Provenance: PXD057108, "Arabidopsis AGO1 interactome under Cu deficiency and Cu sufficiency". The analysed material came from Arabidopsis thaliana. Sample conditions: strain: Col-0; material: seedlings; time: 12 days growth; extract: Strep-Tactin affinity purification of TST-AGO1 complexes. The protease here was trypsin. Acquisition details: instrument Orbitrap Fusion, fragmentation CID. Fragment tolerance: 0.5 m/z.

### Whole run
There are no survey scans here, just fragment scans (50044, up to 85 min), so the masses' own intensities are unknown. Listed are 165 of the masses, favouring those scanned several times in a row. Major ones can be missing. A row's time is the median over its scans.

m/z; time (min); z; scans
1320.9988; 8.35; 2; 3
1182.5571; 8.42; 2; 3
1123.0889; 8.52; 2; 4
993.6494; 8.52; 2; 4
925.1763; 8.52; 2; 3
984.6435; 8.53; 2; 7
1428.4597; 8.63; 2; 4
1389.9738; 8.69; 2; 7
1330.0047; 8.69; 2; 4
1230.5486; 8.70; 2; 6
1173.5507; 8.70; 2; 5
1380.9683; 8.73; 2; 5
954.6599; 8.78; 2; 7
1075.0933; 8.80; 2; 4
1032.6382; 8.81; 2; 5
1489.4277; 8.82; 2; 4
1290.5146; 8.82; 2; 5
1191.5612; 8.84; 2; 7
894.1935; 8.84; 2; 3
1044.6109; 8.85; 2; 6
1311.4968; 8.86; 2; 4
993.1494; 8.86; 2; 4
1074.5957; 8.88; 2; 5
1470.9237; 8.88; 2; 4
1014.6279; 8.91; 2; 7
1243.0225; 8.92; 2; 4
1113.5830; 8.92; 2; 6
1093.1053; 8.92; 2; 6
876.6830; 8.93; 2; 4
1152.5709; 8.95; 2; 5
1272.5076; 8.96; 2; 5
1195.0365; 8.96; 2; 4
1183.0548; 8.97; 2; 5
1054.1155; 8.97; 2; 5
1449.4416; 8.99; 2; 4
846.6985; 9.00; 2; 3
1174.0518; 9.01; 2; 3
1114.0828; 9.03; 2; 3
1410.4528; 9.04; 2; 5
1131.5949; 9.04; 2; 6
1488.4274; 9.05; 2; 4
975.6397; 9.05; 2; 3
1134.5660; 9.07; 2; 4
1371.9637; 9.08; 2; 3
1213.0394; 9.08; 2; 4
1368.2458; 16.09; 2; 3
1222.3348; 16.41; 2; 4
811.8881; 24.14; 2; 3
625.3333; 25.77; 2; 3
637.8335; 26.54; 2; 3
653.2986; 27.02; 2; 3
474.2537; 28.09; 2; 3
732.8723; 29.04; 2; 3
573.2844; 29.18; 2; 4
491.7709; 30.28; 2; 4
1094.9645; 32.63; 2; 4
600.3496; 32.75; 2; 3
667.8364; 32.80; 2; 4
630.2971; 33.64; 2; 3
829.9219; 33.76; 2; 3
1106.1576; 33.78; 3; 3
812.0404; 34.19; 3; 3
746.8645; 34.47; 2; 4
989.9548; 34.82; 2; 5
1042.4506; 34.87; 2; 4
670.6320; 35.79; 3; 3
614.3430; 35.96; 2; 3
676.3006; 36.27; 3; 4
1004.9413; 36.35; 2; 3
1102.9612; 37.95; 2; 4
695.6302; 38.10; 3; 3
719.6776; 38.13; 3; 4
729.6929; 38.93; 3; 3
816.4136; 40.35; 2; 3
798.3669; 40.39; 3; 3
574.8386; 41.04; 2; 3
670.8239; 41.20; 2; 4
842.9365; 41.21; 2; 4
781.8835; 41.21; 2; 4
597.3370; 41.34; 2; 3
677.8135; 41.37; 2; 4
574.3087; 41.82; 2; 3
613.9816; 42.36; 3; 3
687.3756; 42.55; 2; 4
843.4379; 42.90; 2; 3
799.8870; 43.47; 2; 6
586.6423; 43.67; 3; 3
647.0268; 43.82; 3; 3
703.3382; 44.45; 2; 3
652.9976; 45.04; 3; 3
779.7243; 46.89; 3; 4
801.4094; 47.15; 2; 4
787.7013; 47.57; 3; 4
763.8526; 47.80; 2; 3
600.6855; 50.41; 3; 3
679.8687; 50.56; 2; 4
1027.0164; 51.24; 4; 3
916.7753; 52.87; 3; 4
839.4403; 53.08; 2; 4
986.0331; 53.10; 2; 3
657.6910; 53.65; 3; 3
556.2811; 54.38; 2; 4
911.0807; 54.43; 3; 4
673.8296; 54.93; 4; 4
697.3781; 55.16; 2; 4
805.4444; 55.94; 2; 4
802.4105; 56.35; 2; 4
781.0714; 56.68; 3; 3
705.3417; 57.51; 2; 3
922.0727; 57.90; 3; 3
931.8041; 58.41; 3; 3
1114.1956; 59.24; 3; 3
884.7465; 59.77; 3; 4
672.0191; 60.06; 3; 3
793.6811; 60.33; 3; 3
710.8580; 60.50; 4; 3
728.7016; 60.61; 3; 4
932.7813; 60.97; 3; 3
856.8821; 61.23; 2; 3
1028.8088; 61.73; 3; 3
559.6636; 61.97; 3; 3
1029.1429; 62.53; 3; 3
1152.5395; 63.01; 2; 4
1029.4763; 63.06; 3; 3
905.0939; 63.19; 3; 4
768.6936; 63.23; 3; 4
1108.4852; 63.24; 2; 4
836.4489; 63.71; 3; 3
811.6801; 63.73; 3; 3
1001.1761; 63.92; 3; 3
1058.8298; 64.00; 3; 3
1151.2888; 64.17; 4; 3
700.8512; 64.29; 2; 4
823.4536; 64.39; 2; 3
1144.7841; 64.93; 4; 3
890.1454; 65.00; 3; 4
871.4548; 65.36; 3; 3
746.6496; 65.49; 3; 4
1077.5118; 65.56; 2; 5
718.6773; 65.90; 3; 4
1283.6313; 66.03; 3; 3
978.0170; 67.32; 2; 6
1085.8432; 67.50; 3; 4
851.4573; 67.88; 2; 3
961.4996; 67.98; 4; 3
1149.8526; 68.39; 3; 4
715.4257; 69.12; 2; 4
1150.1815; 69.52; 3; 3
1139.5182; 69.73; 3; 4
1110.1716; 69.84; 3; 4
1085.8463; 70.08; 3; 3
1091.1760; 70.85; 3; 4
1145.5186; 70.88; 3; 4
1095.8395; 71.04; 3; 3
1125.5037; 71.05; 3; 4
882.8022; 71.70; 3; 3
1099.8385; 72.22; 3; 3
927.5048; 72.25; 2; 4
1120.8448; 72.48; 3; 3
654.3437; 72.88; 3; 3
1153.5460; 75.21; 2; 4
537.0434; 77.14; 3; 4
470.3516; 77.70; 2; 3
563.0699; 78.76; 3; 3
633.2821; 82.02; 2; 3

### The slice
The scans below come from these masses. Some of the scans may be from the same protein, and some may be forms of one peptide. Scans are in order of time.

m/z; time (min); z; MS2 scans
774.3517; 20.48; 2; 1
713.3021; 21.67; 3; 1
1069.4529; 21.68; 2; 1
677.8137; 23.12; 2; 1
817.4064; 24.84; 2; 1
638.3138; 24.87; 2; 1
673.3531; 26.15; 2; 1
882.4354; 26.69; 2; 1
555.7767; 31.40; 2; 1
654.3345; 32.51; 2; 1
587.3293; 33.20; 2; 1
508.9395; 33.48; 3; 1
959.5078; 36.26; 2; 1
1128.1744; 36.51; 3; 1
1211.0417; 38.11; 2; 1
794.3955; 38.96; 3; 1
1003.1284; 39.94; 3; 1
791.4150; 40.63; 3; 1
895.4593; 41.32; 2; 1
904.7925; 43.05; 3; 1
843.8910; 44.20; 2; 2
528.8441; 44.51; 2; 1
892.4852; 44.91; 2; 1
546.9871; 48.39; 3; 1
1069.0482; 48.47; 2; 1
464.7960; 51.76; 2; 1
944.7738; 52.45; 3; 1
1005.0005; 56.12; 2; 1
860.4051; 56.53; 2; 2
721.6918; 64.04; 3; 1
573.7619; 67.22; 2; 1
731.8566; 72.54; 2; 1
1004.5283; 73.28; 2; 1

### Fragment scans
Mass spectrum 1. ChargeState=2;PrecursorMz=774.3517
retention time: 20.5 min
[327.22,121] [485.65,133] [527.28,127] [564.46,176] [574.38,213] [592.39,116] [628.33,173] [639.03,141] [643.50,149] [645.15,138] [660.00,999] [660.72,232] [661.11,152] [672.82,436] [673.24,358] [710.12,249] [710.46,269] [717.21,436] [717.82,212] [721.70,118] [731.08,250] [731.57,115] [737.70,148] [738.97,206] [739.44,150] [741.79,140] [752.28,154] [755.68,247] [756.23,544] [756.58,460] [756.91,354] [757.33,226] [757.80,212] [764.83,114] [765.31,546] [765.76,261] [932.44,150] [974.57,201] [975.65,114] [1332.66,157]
Annotation:
- b3-18, 327.22
- b5, 574.38
- b6-17, 628.33
- b13^2, 639.03
- b6, 645.15
- y14^2, 731.08
- y7, 731.57
- prec-18^2, 765.31
- b9, 932.44
- y10, 974.57
- y10 M+1, 975.65
- y13, 1332.66
First choice: SKENDATADDASAPR
Certainty: 99%

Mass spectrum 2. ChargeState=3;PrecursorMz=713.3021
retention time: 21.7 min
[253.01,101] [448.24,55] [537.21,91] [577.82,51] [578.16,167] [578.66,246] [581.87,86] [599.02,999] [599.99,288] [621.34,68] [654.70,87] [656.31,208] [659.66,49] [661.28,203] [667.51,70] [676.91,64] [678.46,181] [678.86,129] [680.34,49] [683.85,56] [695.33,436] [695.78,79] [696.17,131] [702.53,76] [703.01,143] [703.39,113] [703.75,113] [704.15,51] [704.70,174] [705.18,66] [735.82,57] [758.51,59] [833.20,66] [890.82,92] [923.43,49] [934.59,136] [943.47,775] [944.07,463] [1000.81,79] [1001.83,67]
Annotation:
- b2, 253.01
- b12^2, 621.34
- y12^2, 667.51
- b13^2 or b19^3, 678.46
- y13^2, 735.82
- b17^2, 890.82
- y18-18^2, 934.59
- y18^2, 943.47
- y19^2, 1000.81
First choice: HDPSSGSHSFSDNTRPAHDS
Certainty: 90%

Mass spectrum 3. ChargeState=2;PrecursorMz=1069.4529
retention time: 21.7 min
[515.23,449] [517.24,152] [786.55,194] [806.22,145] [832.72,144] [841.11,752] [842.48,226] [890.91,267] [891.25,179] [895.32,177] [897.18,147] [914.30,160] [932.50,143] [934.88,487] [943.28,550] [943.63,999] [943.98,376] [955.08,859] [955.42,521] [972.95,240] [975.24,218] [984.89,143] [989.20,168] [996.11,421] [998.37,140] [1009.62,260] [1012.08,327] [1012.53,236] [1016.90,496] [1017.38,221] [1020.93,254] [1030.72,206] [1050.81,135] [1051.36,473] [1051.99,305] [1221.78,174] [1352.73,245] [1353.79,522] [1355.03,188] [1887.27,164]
Annotation:
- y16-18^2, 842.48
- b17^2, 890.91
- y17^2, 895.32
- y8, 897.18
- y18^2, 943.63
- y9, 1012.53
- b19^2, 1016.90
First choice: HDPSSGSHSFSDNTRPAHDS
Certainty: 90%

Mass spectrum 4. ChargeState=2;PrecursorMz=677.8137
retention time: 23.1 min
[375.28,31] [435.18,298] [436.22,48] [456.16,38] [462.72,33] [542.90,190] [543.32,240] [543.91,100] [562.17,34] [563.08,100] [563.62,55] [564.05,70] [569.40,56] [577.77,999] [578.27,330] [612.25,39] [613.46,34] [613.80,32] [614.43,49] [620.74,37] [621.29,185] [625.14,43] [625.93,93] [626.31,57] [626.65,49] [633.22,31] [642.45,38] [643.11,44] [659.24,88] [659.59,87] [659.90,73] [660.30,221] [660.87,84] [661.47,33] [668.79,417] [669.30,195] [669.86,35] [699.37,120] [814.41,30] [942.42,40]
Annotation:
- y4, 562.17
- y9^2, 577.77
- y10^2, 621.29
- prec-18^2, 668.79
- y5, 699.37
- y6, 814.41
- y7, 942.42
First choice: LSPDQDHQQMR
Certainty: 99%

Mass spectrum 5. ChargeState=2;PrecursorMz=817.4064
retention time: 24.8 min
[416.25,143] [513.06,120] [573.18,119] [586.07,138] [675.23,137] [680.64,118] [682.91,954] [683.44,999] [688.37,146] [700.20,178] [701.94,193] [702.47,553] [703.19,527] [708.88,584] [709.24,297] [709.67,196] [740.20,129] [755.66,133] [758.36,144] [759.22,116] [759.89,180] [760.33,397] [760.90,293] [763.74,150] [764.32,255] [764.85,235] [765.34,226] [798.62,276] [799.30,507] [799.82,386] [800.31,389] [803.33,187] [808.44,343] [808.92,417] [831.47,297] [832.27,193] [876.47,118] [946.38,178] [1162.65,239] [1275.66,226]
Annotation:
- y3, 416.25
- b6, 688.37
- y12^2, 702.47
- b7, 803.33
- prec-18^2, 808.44
- y7, 831.47
- y8, 946.38
- y10, 1162.65
- y11, 1275.66
First choice: TEKLSEDGENDKLR
Certainty: 90%

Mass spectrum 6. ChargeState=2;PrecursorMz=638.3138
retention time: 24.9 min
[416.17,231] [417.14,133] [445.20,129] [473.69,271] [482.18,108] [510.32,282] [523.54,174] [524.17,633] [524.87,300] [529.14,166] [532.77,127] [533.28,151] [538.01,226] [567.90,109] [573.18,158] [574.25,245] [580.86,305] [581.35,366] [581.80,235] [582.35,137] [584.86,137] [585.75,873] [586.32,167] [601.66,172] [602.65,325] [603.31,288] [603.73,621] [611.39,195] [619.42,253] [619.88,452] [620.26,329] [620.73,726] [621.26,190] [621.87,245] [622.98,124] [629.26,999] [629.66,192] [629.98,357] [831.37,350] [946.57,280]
Relative to scan 5, this peptide measures about 358.19 Da lighter. Recurring here: scan 5's y3, y7 and y8. Shifted by that mass: scan 5's b7 to 445.20 (b4 here).
Annotation:
- y3, 416.17
- b4, 445.20
- y8^2, 473.69
- prec-18^2, 629.26
- y7, 831.37
- y8, 946.57
First choice: LSEDGENDKLR
Certainty: 99%

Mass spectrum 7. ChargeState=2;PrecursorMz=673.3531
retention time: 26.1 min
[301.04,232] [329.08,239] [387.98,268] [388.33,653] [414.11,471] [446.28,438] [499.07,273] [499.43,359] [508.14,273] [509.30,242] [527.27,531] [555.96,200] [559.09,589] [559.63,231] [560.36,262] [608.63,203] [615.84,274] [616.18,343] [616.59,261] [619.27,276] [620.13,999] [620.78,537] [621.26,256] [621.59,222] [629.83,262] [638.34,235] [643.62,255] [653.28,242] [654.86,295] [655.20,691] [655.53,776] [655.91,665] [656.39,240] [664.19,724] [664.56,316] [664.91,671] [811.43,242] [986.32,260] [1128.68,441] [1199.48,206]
Annotation:
- y10^2, 560.36
- prec-18^2, 664.19
- b8, 986.32
- b10, 1128.68
- b11, 1199.48
First choice: LLEERESEAAAK
Certainty: 90%

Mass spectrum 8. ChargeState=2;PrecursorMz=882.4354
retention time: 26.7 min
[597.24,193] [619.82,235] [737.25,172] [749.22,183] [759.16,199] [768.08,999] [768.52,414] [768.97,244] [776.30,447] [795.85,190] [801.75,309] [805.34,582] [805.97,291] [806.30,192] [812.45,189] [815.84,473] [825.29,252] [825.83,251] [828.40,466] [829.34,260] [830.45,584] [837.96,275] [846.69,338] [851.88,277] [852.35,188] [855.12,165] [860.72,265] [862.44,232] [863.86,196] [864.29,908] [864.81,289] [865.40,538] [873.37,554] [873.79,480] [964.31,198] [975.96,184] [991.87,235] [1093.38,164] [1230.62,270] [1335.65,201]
Annotation:
- y13^2, 776.30
- prec-18^2, 873.37
- y8, 964.31
- y9, 1093.38
- b11, 1230.62
- y11, 1335.65
First choice: VLSENKEDLSDC(cam)AKR
Certainty: 90%

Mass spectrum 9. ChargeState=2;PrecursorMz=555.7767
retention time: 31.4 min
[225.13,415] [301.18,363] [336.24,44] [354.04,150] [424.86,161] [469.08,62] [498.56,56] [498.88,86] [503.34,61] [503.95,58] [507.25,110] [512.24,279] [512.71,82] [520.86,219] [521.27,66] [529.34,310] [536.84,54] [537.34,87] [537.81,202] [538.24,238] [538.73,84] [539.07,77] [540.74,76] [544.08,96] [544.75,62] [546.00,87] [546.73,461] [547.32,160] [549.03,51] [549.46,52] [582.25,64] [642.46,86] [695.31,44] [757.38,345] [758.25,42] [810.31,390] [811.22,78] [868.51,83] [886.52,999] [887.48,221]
Annotation:
- b2, 225.13
- y3, 301.18
- b3-18, 336.24
- b3, 354.04
- b4, 469.08
- y9-18^2, 503.34
- y5-17 or y9^2, 512.24
- y5, 529.34
- prec-18^2, 546.73
- b5, 582.25
- y6, 642.46
- b6, 695.31
- y7, 757.38
- y7 M+1, 758.25
- b7, 810.31
- b7 M+1, 811.22
- y8-18, 868.51
- y8, 886.52
- y8 M+1, 887.48
First choice: SHEDLLDGPK
Certainty: 99%

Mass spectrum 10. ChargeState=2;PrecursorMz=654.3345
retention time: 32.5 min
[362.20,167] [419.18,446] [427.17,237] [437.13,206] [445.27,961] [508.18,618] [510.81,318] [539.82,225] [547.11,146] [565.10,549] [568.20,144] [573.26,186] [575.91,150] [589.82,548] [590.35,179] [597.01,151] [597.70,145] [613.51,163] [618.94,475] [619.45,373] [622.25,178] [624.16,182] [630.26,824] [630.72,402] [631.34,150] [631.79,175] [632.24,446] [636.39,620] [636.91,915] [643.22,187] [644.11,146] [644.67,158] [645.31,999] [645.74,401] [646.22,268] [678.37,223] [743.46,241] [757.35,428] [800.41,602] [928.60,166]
Annotation:
- b3-18, 362.20
- b4-18, 419.18
- y5-18 or y10-18^2, 427.17
- b4, 437.13
- y5, 445.27
- b5, 508.18
- b6-18, 547.11
- b6, 565.10
- y6, 573.26
- y13^2, 589.82
- y7, 630.26
- prec-18^2, 645.31
- b7, 678.37
- y8, 743.46
- y9, 800.41
- y11, 928.60
First choice: (ac)-SYSGAGLGKPGSGK
Certainty: 99%

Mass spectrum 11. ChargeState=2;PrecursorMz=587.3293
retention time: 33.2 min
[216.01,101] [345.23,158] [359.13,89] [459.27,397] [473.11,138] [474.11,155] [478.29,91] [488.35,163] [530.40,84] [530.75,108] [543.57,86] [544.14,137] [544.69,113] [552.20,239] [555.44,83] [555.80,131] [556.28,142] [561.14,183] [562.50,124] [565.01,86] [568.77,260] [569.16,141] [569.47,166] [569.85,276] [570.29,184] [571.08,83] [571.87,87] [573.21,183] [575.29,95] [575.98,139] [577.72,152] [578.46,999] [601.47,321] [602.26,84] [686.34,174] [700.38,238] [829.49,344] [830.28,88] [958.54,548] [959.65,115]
Annotation:
- b2, 216.01
- b3, 345.23
- y3, 359.13
- b4, 474.11
- y4, 488.35
- y9^2, 544.14
- b5-18, 555.44
- b5-17, 556.28
- b5, 573.21
- prec-18^2, 578.46
- y5, 601.47
- b6, 686.34
- y6, 700.38
- y7, 829.49
- y8, 958.54
- y8 M+1, 959.65
First choice: SKEEVIEIAR
Certainty: 99%

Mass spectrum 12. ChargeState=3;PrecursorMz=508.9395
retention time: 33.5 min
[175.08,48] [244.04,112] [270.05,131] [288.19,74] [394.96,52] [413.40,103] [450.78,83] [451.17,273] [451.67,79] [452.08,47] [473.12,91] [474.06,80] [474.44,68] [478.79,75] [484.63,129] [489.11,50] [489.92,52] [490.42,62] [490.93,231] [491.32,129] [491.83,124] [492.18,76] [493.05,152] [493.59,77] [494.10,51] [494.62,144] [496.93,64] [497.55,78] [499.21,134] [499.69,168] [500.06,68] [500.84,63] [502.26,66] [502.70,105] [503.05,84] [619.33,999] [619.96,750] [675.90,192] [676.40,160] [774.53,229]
Annotation:
- b3-18, 270.05
- b3, 288.19
- y12^3 or y4-18, 413.40
- b9^2, 450.78
- b10-18^2, 490.42
- b10^2, 499.69
- prec-18^3, 503.05
- y12^2, 619.33
- y13^2 or b14^2, 675.90
First choice: SSLPEVEASPPAGKR
Certainty: 60%

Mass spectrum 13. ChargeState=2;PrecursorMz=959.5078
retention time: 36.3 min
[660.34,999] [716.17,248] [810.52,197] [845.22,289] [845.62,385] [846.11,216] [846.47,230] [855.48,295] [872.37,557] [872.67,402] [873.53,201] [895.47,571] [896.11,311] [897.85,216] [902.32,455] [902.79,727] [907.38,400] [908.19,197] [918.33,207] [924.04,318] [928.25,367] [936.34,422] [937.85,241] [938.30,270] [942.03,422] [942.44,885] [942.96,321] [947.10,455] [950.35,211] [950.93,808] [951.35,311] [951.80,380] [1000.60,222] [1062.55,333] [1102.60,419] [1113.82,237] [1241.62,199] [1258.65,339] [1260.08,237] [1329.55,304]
Annotation:
- y6, 660.34
- y8-17, 855.48
- y8, 872.37
- b9, 918.33
- prec-18^2, 950.35
- y9, 1000.60
- y10, 1113.82
- b12-17, 1241.62
- b12, 1258.65
- y12, 1329.55
First choice: EFVAAASELKPDSGVNRK
Certainty: 90%

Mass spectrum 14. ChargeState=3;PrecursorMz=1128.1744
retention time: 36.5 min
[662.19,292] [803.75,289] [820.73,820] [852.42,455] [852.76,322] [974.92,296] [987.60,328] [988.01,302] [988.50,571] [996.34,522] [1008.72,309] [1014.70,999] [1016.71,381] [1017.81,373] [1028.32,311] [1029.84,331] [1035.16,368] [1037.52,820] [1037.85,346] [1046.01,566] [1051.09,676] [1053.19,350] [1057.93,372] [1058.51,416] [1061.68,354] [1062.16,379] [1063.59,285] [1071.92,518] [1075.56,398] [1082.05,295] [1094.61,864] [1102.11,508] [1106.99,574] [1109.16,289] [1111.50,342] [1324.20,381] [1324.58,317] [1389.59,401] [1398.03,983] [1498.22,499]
Annotation:
- y5, 662.19
- y13^2, 803.75
- y14^2, 852.42
- y17^2, 1037.52
- b19^2, 1071.92
- y18^2, 1094.61
First choice: AETSSLFNSEQNNQQPQTHSSM(ox)EKPQFDR via the M+1 peak
Certainty: 25%
Lower-ranked matches: AETSSLFN(deam)SEQNNQQPQTHSSM(ox)EKPQFDR [10%]; AETSSLFNSEQ(deam)NNQQPQTHSSM(ox)EKPQFDR [5%]; AETSSLFNSEQN(deam)NQQPQTHSSM(ox)EKPQFDR [5%]

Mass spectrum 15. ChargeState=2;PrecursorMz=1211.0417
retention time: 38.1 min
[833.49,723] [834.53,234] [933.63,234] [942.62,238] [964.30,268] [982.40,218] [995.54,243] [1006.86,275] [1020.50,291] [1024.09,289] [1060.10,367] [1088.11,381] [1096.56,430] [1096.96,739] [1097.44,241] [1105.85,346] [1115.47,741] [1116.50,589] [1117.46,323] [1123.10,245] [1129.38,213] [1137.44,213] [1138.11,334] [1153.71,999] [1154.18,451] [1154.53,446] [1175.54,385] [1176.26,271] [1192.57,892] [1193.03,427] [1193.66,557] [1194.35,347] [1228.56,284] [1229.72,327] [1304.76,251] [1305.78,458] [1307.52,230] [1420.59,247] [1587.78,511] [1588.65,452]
Annotation:
- y8, 833.49
- y8 M+1, 834.53
- b9-18, 982.40
- y18^2, 1006.86
- y19^2, 1088.11
- b10, 1115.47
- b10 M+1, 1116.50
- y11, 1192.57
- b11, 1228.56
- y12, 1305.78
- y13, 1420.59
- b14, 1587.78
- b14 M+1, 1588.65
First choice: SASYEHTSHDLPFDSENAGVEK via the M+1 peak
Certainty: 90%

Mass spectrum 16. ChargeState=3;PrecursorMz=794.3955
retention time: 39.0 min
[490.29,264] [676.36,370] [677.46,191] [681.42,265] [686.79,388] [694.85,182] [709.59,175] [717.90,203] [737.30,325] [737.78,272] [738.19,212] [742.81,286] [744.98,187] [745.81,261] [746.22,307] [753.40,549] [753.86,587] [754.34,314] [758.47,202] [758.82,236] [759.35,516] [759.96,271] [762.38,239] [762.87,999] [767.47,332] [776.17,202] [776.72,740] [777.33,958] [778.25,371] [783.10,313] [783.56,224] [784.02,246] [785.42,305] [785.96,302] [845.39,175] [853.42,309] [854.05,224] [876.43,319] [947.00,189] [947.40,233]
Annotation:
- y4, 490.29
- y6, 676.36
- y6 M+1, 677.46
- b13^2, 717.90
- b14^2, 753.86
- y7, 777.33
- y7 M+1, 778.25
- b16^2, 853.42
- y8, 876.43
- y9, 947.40
First choice: VLIRGDNNYSSTNAVTGESVER
Certainty: 60%

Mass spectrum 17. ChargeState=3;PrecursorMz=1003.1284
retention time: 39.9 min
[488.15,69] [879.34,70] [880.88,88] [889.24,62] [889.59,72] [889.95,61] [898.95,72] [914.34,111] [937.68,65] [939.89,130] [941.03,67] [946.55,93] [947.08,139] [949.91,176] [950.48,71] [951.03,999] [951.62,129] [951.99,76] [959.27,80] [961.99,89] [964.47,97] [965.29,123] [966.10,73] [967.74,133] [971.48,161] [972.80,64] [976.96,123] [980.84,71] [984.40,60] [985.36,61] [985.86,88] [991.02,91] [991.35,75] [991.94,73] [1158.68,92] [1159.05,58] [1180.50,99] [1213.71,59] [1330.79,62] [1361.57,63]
Annotation:
- y16^2, 914.34
- y12, 1361.57
First choice: FSSLEKPQFDHQNSSGSNYDDLTPHR via the M+1 peak
Certainty: 60%

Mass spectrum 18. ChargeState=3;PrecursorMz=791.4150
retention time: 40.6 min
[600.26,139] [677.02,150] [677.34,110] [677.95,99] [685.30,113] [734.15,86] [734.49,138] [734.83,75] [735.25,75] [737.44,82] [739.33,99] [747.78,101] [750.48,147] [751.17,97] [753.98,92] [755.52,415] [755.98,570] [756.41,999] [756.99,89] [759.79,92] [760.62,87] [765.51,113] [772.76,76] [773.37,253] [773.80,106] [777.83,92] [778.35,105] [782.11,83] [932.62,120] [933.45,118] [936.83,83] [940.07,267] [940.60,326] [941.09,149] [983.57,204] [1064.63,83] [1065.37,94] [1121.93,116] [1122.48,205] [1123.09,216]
Annotation:
- y12^2, 600.26
- y14^2, 685.30
- y7, 734.49
- b7-18, 756.41
- y9, 932.62
- y19^2, 940.07
- y20^2, 983.57
- y21^2, 1065.37
- y22^2, 1121.93
First choice: KNYSPPSIDAVGPIPTKESGASR via the M+1 peak
Certainty: 90%

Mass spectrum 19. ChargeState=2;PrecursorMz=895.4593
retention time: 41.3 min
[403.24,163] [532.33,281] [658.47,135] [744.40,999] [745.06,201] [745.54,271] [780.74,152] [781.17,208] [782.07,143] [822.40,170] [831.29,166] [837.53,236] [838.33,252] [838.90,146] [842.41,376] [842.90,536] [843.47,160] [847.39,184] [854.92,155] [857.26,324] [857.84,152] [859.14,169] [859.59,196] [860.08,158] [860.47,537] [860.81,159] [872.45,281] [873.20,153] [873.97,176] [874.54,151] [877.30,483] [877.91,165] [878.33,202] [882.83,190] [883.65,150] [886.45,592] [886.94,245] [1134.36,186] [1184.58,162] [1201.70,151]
Compared with scan 13, the neutral mass is about 128.10 Da lighter. Shifted by that mass: that scan's y6 to 532.33 (y5 here), y8 to 744.40 (y7 here), y9 to 872.45 (y8 here), y12 to 1201.70 (y11 here).
Annotation:
- y5, 532.33
- b7-18, 658.47
- y7, 744.40
- y16^2, 831.29
- y8, 872.45
- prec-18^2, 886.45
- y11-17, 1184.58
- y11, 1201.70
First choice: EFVAAASELKPDSGVNR
Certainty: 90%

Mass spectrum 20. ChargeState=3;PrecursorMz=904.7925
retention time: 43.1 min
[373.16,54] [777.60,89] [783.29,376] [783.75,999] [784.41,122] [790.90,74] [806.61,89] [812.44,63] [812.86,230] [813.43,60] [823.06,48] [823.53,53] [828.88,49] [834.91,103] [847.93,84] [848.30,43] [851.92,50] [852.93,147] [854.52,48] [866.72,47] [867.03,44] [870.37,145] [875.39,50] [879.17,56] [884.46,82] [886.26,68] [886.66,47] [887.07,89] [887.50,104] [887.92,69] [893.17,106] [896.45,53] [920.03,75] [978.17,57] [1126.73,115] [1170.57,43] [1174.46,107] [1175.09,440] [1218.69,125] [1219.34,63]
Annotation:
- y3, 373.16
- y23-18^3, 777.60
- y23^3, 783.75
- y15^2, 806.61
- y24^3, 812.86
- y16^2, 834.91
- y25^3, 867.03
- y18^2, 920.03
- y23^2, 1175.09
First choice: NYSPPSIDAVGPIPTKESGASRDTPR
Certainty: 60%

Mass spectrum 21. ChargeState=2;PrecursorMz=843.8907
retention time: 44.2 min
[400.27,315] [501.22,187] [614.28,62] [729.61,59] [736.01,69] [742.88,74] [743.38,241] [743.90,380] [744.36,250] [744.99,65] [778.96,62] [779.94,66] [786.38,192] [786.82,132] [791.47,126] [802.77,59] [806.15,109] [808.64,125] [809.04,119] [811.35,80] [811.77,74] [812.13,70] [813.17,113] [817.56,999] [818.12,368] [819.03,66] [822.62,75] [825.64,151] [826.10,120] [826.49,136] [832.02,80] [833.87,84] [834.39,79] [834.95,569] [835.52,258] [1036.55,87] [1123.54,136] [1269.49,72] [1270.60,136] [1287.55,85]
Annotation:
- y3, 400.27
- y4, 501.22
- y5, 614.28
- y14^2, 779.94
- y7, 786.38
- prec-18^2, 834.95
- y9, 1036.55
- y10, 1123.54
- b12-18, 1269.49
- y11, 1270.60
- b12, 1287.55
First choice: QNSSFSSYGDLTPQR
Certainty: 99%

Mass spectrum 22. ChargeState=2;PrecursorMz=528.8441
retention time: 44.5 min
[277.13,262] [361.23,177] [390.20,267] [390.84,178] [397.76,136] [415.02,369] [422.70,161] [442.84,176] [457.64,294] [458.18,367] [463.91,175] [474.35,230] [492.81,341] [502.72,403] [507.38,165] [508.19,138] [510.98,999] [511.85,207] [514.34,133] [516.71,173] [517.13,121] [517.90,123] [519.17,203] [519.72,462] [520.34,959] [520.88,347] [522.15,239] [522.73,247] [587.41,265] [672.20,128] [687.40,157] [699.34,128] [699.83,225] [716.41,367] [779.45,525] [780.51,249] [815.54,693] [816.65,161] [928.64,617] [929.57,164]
Annotation:
- y3, 361.23
- y4, 474.35
- prec-18^2, 520.34
- y5, 587.41
- y6, 716.41
- y7, 815.54
- y7 M+1, 816.65
- y8, 928.64
- y8 M+1, 929.57
First choice: KLVELLSVR
Certainty: 99%

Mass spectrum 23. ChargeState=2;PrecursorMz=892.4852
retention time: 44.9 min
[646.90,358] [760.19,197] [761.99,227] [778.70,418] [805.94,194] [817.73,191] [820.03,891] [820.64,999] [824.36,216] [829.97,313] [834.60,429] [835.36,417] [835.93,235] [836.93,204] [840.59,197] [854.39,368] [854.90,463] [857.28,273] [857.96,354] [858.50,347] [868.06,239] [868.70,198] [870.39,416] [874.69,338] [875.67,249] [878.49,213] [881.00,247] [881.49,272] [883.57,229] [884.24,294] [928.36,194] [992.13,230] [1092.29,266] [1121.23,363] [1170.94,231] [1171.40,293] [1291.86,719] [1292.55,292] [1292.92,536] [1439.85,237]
Annotation:
- prec-18^2, 883.57
- y13, 1291.86
- b14, 1439.85
First choice: KNYSPPSIDAVGPIPTK
Certainty: 60%

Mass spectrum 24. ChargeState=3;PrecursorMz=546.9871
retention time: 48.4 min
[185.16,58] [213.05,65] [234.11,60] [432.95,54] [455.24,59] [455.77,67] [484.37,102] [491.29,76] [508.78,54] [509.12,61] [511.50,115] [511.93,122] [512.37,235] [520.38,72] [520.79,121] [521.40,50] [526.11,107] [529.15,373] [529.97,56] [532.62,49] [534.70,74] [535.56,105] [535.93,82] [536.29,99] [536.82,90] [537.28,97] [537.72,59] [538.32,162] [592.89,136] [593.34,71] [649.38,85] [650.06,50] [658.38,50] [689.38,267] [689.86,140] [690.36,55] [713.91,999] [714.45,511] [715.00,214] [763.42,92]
Annotation:
- a2, 185.16
- b2, 213.05
- b4, 455.24
- b8^2, 455.77
- b9^2, 491.29
- y10^2, 536.29
- y11^2, 592.89
- y12^2, 649.38
- y6, 658.38
- y13^2, 713.91
- y14^2, 763.42
First choice: LVELLSVRAPSPETK
Certainty: 99%

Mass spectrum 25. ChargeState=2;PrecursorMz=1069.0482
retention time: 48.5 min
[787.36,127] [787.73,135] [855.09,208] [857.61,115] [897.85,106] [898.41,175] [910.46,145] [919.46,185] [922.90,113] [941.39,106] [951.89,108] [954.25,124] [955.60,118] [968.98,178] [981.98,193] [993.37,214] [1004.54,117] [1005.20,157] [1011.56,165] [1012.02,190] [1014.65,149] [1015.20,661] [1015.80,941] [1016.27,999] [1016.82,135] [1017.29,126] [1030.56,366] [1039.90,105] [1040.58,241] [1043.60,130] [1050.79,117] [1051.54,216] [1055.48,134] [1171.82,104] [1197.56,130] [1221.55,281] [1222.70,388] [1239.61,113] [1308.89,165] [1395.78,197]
Annotation:
- y15^2, 855.09
- y7, 898.41
- y16^2, 919.46
- y17^2, 968.98
- y8, 1011.56
- y10 or b12-18, 1221.55
- b12-17, 1222.70
- b12, 1239.61
- y11, 1308.89
- y12, 1395.78
First choice: TVVEGQQSSPILMESFEKK
Certainty: 90%

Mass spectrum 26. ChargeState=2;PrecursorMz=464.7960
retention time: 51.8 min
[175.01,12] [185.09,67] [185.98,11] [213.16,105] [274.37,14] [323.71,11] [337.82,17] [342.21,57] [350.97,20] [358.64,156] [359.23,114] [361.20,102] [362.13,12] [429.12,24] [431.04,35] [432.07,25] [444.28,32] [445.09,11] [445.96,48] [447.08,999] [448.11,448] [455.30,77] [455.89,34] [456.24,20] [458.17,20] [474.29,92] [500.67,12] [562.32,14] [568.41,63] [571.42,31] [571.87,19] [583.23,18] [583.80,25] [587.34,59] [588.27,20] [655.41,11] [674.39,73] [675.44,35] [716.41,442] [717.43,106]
Compared with scan 22, the neutral mass is about 128.10 Da lighter. Recurring here: scan 22's y3, y4, y5 and y6.
Annotation:
- a2, 185.09
- b2, 213.16
- b3, 342.21
- y6^2, 358.64
- y3, 361.20
- y3 M+1, 362.13
- b4, 455.30
- prec-18^2, 455.89
- y4, 474.29
- b5, 568.41
- y5, 587.34
- y5 M+1, 588.27
- b6, 655.41
- y6, 716.41
- y6 M+1, 717.43
First choice: LVELLSVR
Certainty: 99%

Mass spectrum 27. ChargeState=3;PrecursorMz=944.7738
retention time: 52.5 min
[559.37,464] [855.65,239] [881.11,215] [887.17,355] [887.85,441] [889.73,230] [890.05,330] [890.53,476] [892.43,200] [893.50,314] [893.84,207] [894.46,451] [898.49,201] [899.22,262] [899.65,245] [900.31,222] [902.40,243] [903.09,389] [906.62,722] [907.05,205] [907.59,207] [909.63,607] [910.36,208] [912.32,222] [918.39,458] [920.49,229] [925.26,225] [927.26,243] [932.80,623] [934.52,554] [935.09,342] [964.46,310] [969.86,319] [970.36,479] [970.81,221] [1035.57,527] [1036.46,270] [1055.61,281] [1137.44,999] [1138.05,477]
Annotation: -
First choice: no peptide assigned

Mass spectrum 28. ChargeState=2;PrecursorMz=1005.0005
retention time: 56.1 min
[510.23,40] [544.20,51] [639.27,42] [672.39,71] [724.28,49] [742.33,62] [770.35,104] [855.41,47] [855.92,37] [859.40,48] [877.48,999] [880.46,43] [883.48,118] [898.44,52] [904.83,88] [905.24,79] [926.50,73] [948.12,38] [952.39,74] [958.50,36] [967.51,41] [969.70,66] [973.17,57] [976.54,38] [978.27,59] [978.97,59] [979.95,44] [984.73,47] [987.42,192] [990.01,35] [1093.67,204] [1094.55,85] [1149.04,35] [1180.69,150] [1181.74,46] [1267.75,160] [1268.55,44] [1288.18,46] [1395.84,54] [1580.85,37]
Relative to scan 25, this peptide measures about 128.10 Da lighter. Moved by the same mass, divided by the ion's charge: scan 25's y7 to 770.35 (y6 here), y8 to 883.48 (y7 here), y11 to 1180.69 (y10 here), y12 to 1267.75 (y11 here), y16^2 to 855.41 (y15^2 here).
Annotation:
- y4, 510.23
- y5, 639.27
- b7, 742.33
- y6, 770.35
- y15^2, 855.41
- y7, 883.48
- b9-18, 898.44
- y16^2, 904.83
- y9, 1093.67
- y9 M+1, 1094.55
- y10, 1180.69
- y10 M+1, 1181.74
- y11, 1267.75
- y11 M+1, 1268.55
- y12, 1395.84
- y14, 1580.85
First choice: TVVEGQQSSPILMESFEK
Certainty: 99%

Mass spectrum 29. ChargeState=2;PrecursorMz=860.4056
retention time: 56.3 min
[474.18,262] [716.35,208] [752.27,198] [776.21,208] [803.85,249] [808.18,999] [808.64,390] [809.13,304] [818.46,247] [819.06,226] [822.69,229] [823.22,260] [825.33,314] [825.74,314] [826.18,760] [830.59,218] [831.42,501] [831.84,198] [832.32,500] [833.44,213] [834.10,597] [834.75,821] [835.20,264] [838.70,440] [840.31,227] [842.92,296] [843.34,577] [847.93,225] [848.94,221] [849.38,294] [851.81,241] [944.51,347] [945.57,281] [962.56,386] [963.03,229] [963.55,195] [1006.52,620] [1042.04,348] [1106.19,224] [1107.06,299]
Annotation:
- y4, 474.18
- y6, 716.35
- b7, 776.21
- y7, 831.42
- y8, 944.51
First choice: SEAC(cam)QSLLDELNNAR
Certainty: 90%

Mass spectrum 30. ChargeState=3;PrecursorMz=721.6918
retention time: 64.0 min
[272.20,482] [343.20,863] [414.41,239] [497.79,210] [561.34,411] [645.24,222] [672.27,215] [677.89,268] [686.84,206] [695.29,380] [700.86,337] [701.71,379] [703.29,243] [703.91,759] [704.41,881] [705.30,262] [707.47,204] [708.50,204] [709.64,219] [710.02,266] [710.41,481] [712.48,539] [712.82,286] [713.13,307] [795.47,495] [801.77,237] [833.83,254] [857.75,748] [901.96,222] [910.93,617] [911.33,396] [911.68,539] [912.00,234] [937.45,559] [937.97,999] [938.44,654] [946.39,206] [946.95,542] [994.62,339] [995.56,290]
Annotation:
- y2, 272.20
- y3, 343.20
- y4, 414.41
- y9^2, 497.79
- y5, 561.34
- b12^2, 672.27
- y6-18, 703.29
- b13-18^2, 712.82
- b14^2, 801.77
- b16-18^2, 901.96
- b16^2, 910.93
- y17^2, 937.45
- b17^2, 946.95
- y9, 994.62
First choice: EC(cam)PLDLKEAISSVC(cam)FAAPR
Certainty: 90%

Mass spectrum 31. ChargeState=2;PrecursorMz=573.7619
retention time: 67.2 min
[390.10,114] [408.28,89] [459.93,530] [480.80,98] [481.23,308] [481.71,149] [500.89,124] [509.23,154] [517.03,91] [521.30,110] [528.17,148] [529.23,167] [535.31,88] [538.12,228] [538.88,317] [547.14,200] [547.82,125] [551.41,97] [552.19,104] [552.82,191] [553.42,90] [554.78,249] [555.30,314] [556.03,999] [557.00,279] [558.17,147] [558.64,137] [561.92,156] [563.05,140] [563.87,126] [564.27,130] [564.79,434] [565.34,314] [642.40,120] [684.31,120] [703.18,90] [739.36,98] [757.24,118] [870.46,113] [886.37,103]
Annotation:
- b3, 390.10
- y3, 408.28
- y8^2, 509.23
- y4, 555.30
- prec-18^2, 564.79
- y5, 642.40
- b6 or y6-18, 739.36
- y6, 757.24
- y7, 870.46
- b7, 886.37
First choice: (ac)-SM(ox)LDSFFNK
Certainty: 99%

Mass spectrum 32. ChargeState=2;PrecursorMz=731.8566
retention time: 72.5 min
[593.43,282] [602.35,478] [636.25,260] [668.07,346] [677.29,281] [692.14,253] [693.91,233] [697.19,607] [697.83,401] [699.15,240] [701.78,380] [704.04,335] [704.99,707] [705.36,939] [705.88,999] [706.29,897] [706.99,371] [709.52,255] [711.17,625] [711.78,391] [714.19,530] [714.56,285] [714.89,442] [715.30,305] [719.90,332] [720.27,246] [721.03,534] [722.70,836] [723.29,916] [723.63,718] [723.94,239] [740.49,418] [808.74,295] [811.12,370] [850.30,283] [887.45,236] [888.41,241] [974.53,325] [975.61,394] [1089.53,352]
Annotation:
- y5, 593.43
- prec-18^2, 722.70
- y6, 740.49
- y7, 887.45
- y8, 974.53
- y9, 1089.53
First choice: (ac)-SMLDSFFNKGFK
Certainty: 90%

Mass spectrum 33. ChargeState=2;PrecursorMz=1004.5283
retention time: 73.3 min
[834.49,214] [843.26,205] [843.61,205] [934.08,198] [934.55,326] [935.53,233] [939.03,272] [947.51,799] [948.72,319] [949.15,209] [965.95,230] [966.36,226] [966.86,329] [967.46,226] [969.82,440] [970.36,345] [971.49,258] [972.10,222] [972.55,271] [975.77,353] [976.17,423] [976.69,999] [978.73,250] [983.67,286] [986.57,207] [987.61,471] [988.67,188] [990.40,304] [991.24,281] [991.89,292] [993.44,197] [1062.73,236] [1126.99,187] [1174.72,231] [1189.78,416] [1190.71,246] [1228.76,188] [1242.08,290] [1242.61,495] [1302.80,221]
Annotation:
- y7, 834.49
- b8, 947.51
- b10, 1174.72
- y10, 1189.78
- y10 M+1, 1190.71
- y11 or b11, 1302.80
First choice: C(cam)SDLTELQQVQILFVSK
Certainty: 90%

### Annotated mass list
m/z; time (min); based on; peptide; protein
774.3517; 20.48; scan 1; SKENDATADDASAPR; SNL4
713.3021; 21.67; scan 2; HDPSSGSHSFSDNTRPAHDS; ISTL1
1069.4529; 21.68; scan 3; HDPSSGSHSFSDNTRPAHDS; ISTL1
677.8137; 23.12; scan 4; LSPDQDHQQMR; ISTL1
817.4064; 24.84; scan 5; TEKLSEDGENDKLR; PPC4-2
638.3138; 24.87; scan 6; LSEDGENDKLR; PPC4-2
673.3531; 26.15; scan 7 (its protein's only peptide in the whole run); LLEERESEAAAK; At4g32390 (rests on one peptide)
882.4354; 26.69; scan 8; VLSENKEDLSDC(cam)AKR; P4H4
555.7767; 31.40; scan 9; SHEDLLDGPK; ISTL1
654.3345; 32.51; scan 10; (ac)-SYSGAGLGKPGSGK; AGD12
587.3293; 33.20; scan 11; SKEEVIEIAR; IPMS2
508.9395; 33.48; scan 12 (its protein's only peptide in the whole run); SSLPEVEASPPAGKR (uncertain); Dynein light chain (A0A7G2EYE7), if the peptide is right (rests on one peptide)
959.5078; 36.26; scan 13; EFVAAASELKPDSGVNRK; ISTL1
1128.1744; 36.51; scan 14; AETSSLFNSEQNNQQPQTHSSM(ox)EKPQFDR via the M+1 peak (only a guess); ISTL1, if the peptide is right
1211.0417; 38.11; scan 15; SASYEHTSHDLPFDSENAGVEK via the M+1 peak; ISTL1
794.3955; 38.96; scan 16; VLIRGDNNYSSTNAVTGESVER (uncertain); IPMS2, if the peptide is right
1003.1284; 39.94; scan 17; FSSLEKPQFDHQNSSGSNYDDLTPHR via the M+1 peak (uncertain); ISTL1, if the peptide is right
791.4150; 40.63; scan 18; KNYSPPSIDAVGPIPTKESGASR via the M+1 peak; ISTL1
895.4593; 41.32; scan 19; EFVAAASELKPDSGVNR; ISTL1
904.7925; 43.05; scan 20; NYSPPSIDAVGPIPTKESGASRDTPR (uncertain); ISTL1, if the peptide is right
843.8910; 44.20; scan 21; QNSSFSSYGDLTPQR; ISTL1
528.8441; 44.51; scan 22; KLVELLSVR; a variant or close relative of ISTL1
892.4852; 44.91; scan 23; KNYSPPSIDAVGPIPTK (uncertain); ISTL1, if the peptide is right
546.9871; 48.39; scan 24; LVELLSVRAPSPETK; ISTL1
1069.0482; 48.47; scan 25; TVVEGQQSSPILMESFEKK; ISTL1
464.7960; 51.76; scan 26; LVELLSVR; ISTL1
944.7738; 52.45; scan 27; no label; -
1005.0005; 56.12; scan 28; TVVEGQQSSPILMESFEK; ISTL1
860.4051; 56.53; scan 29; SEAC(cam)QSLLDELNNAR; HAD-superfamily hydrolase, subfamily IG, 5'-nucleotidase (A0A178VR03)
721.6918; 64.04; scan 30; EC(cam)PLDLKEAISSVC(cam)FAAPR; ISTL1
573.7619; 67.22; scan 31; (ac)-SM(ox)LDSFFNK; ISTL1
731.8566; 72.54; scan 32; (ac)-SMLDSFFNKGFK; ISTL1
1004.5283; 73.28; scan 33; C(cam)SDLTELQQVQILFVSK; ISTL1

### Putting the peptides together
- Scans 2, 3, 4, 9, 13, 15, 18, 19, 21, 22, 24, 25, 26, 28, 30, 31, 32 and 33: 17 peptides of Regulator of Vps4 activity in the MVB pathway protein (ISTL1, F4HUX0) or of its close relatives. Scans 14, 17, 20 and 23 may belong here too.
- Scans 5 and 6: 2 peptides of Probable protein phosphatase 2C 21 (PPC4-2, O81716). These scans cover residues 10-23 of its 355 residues.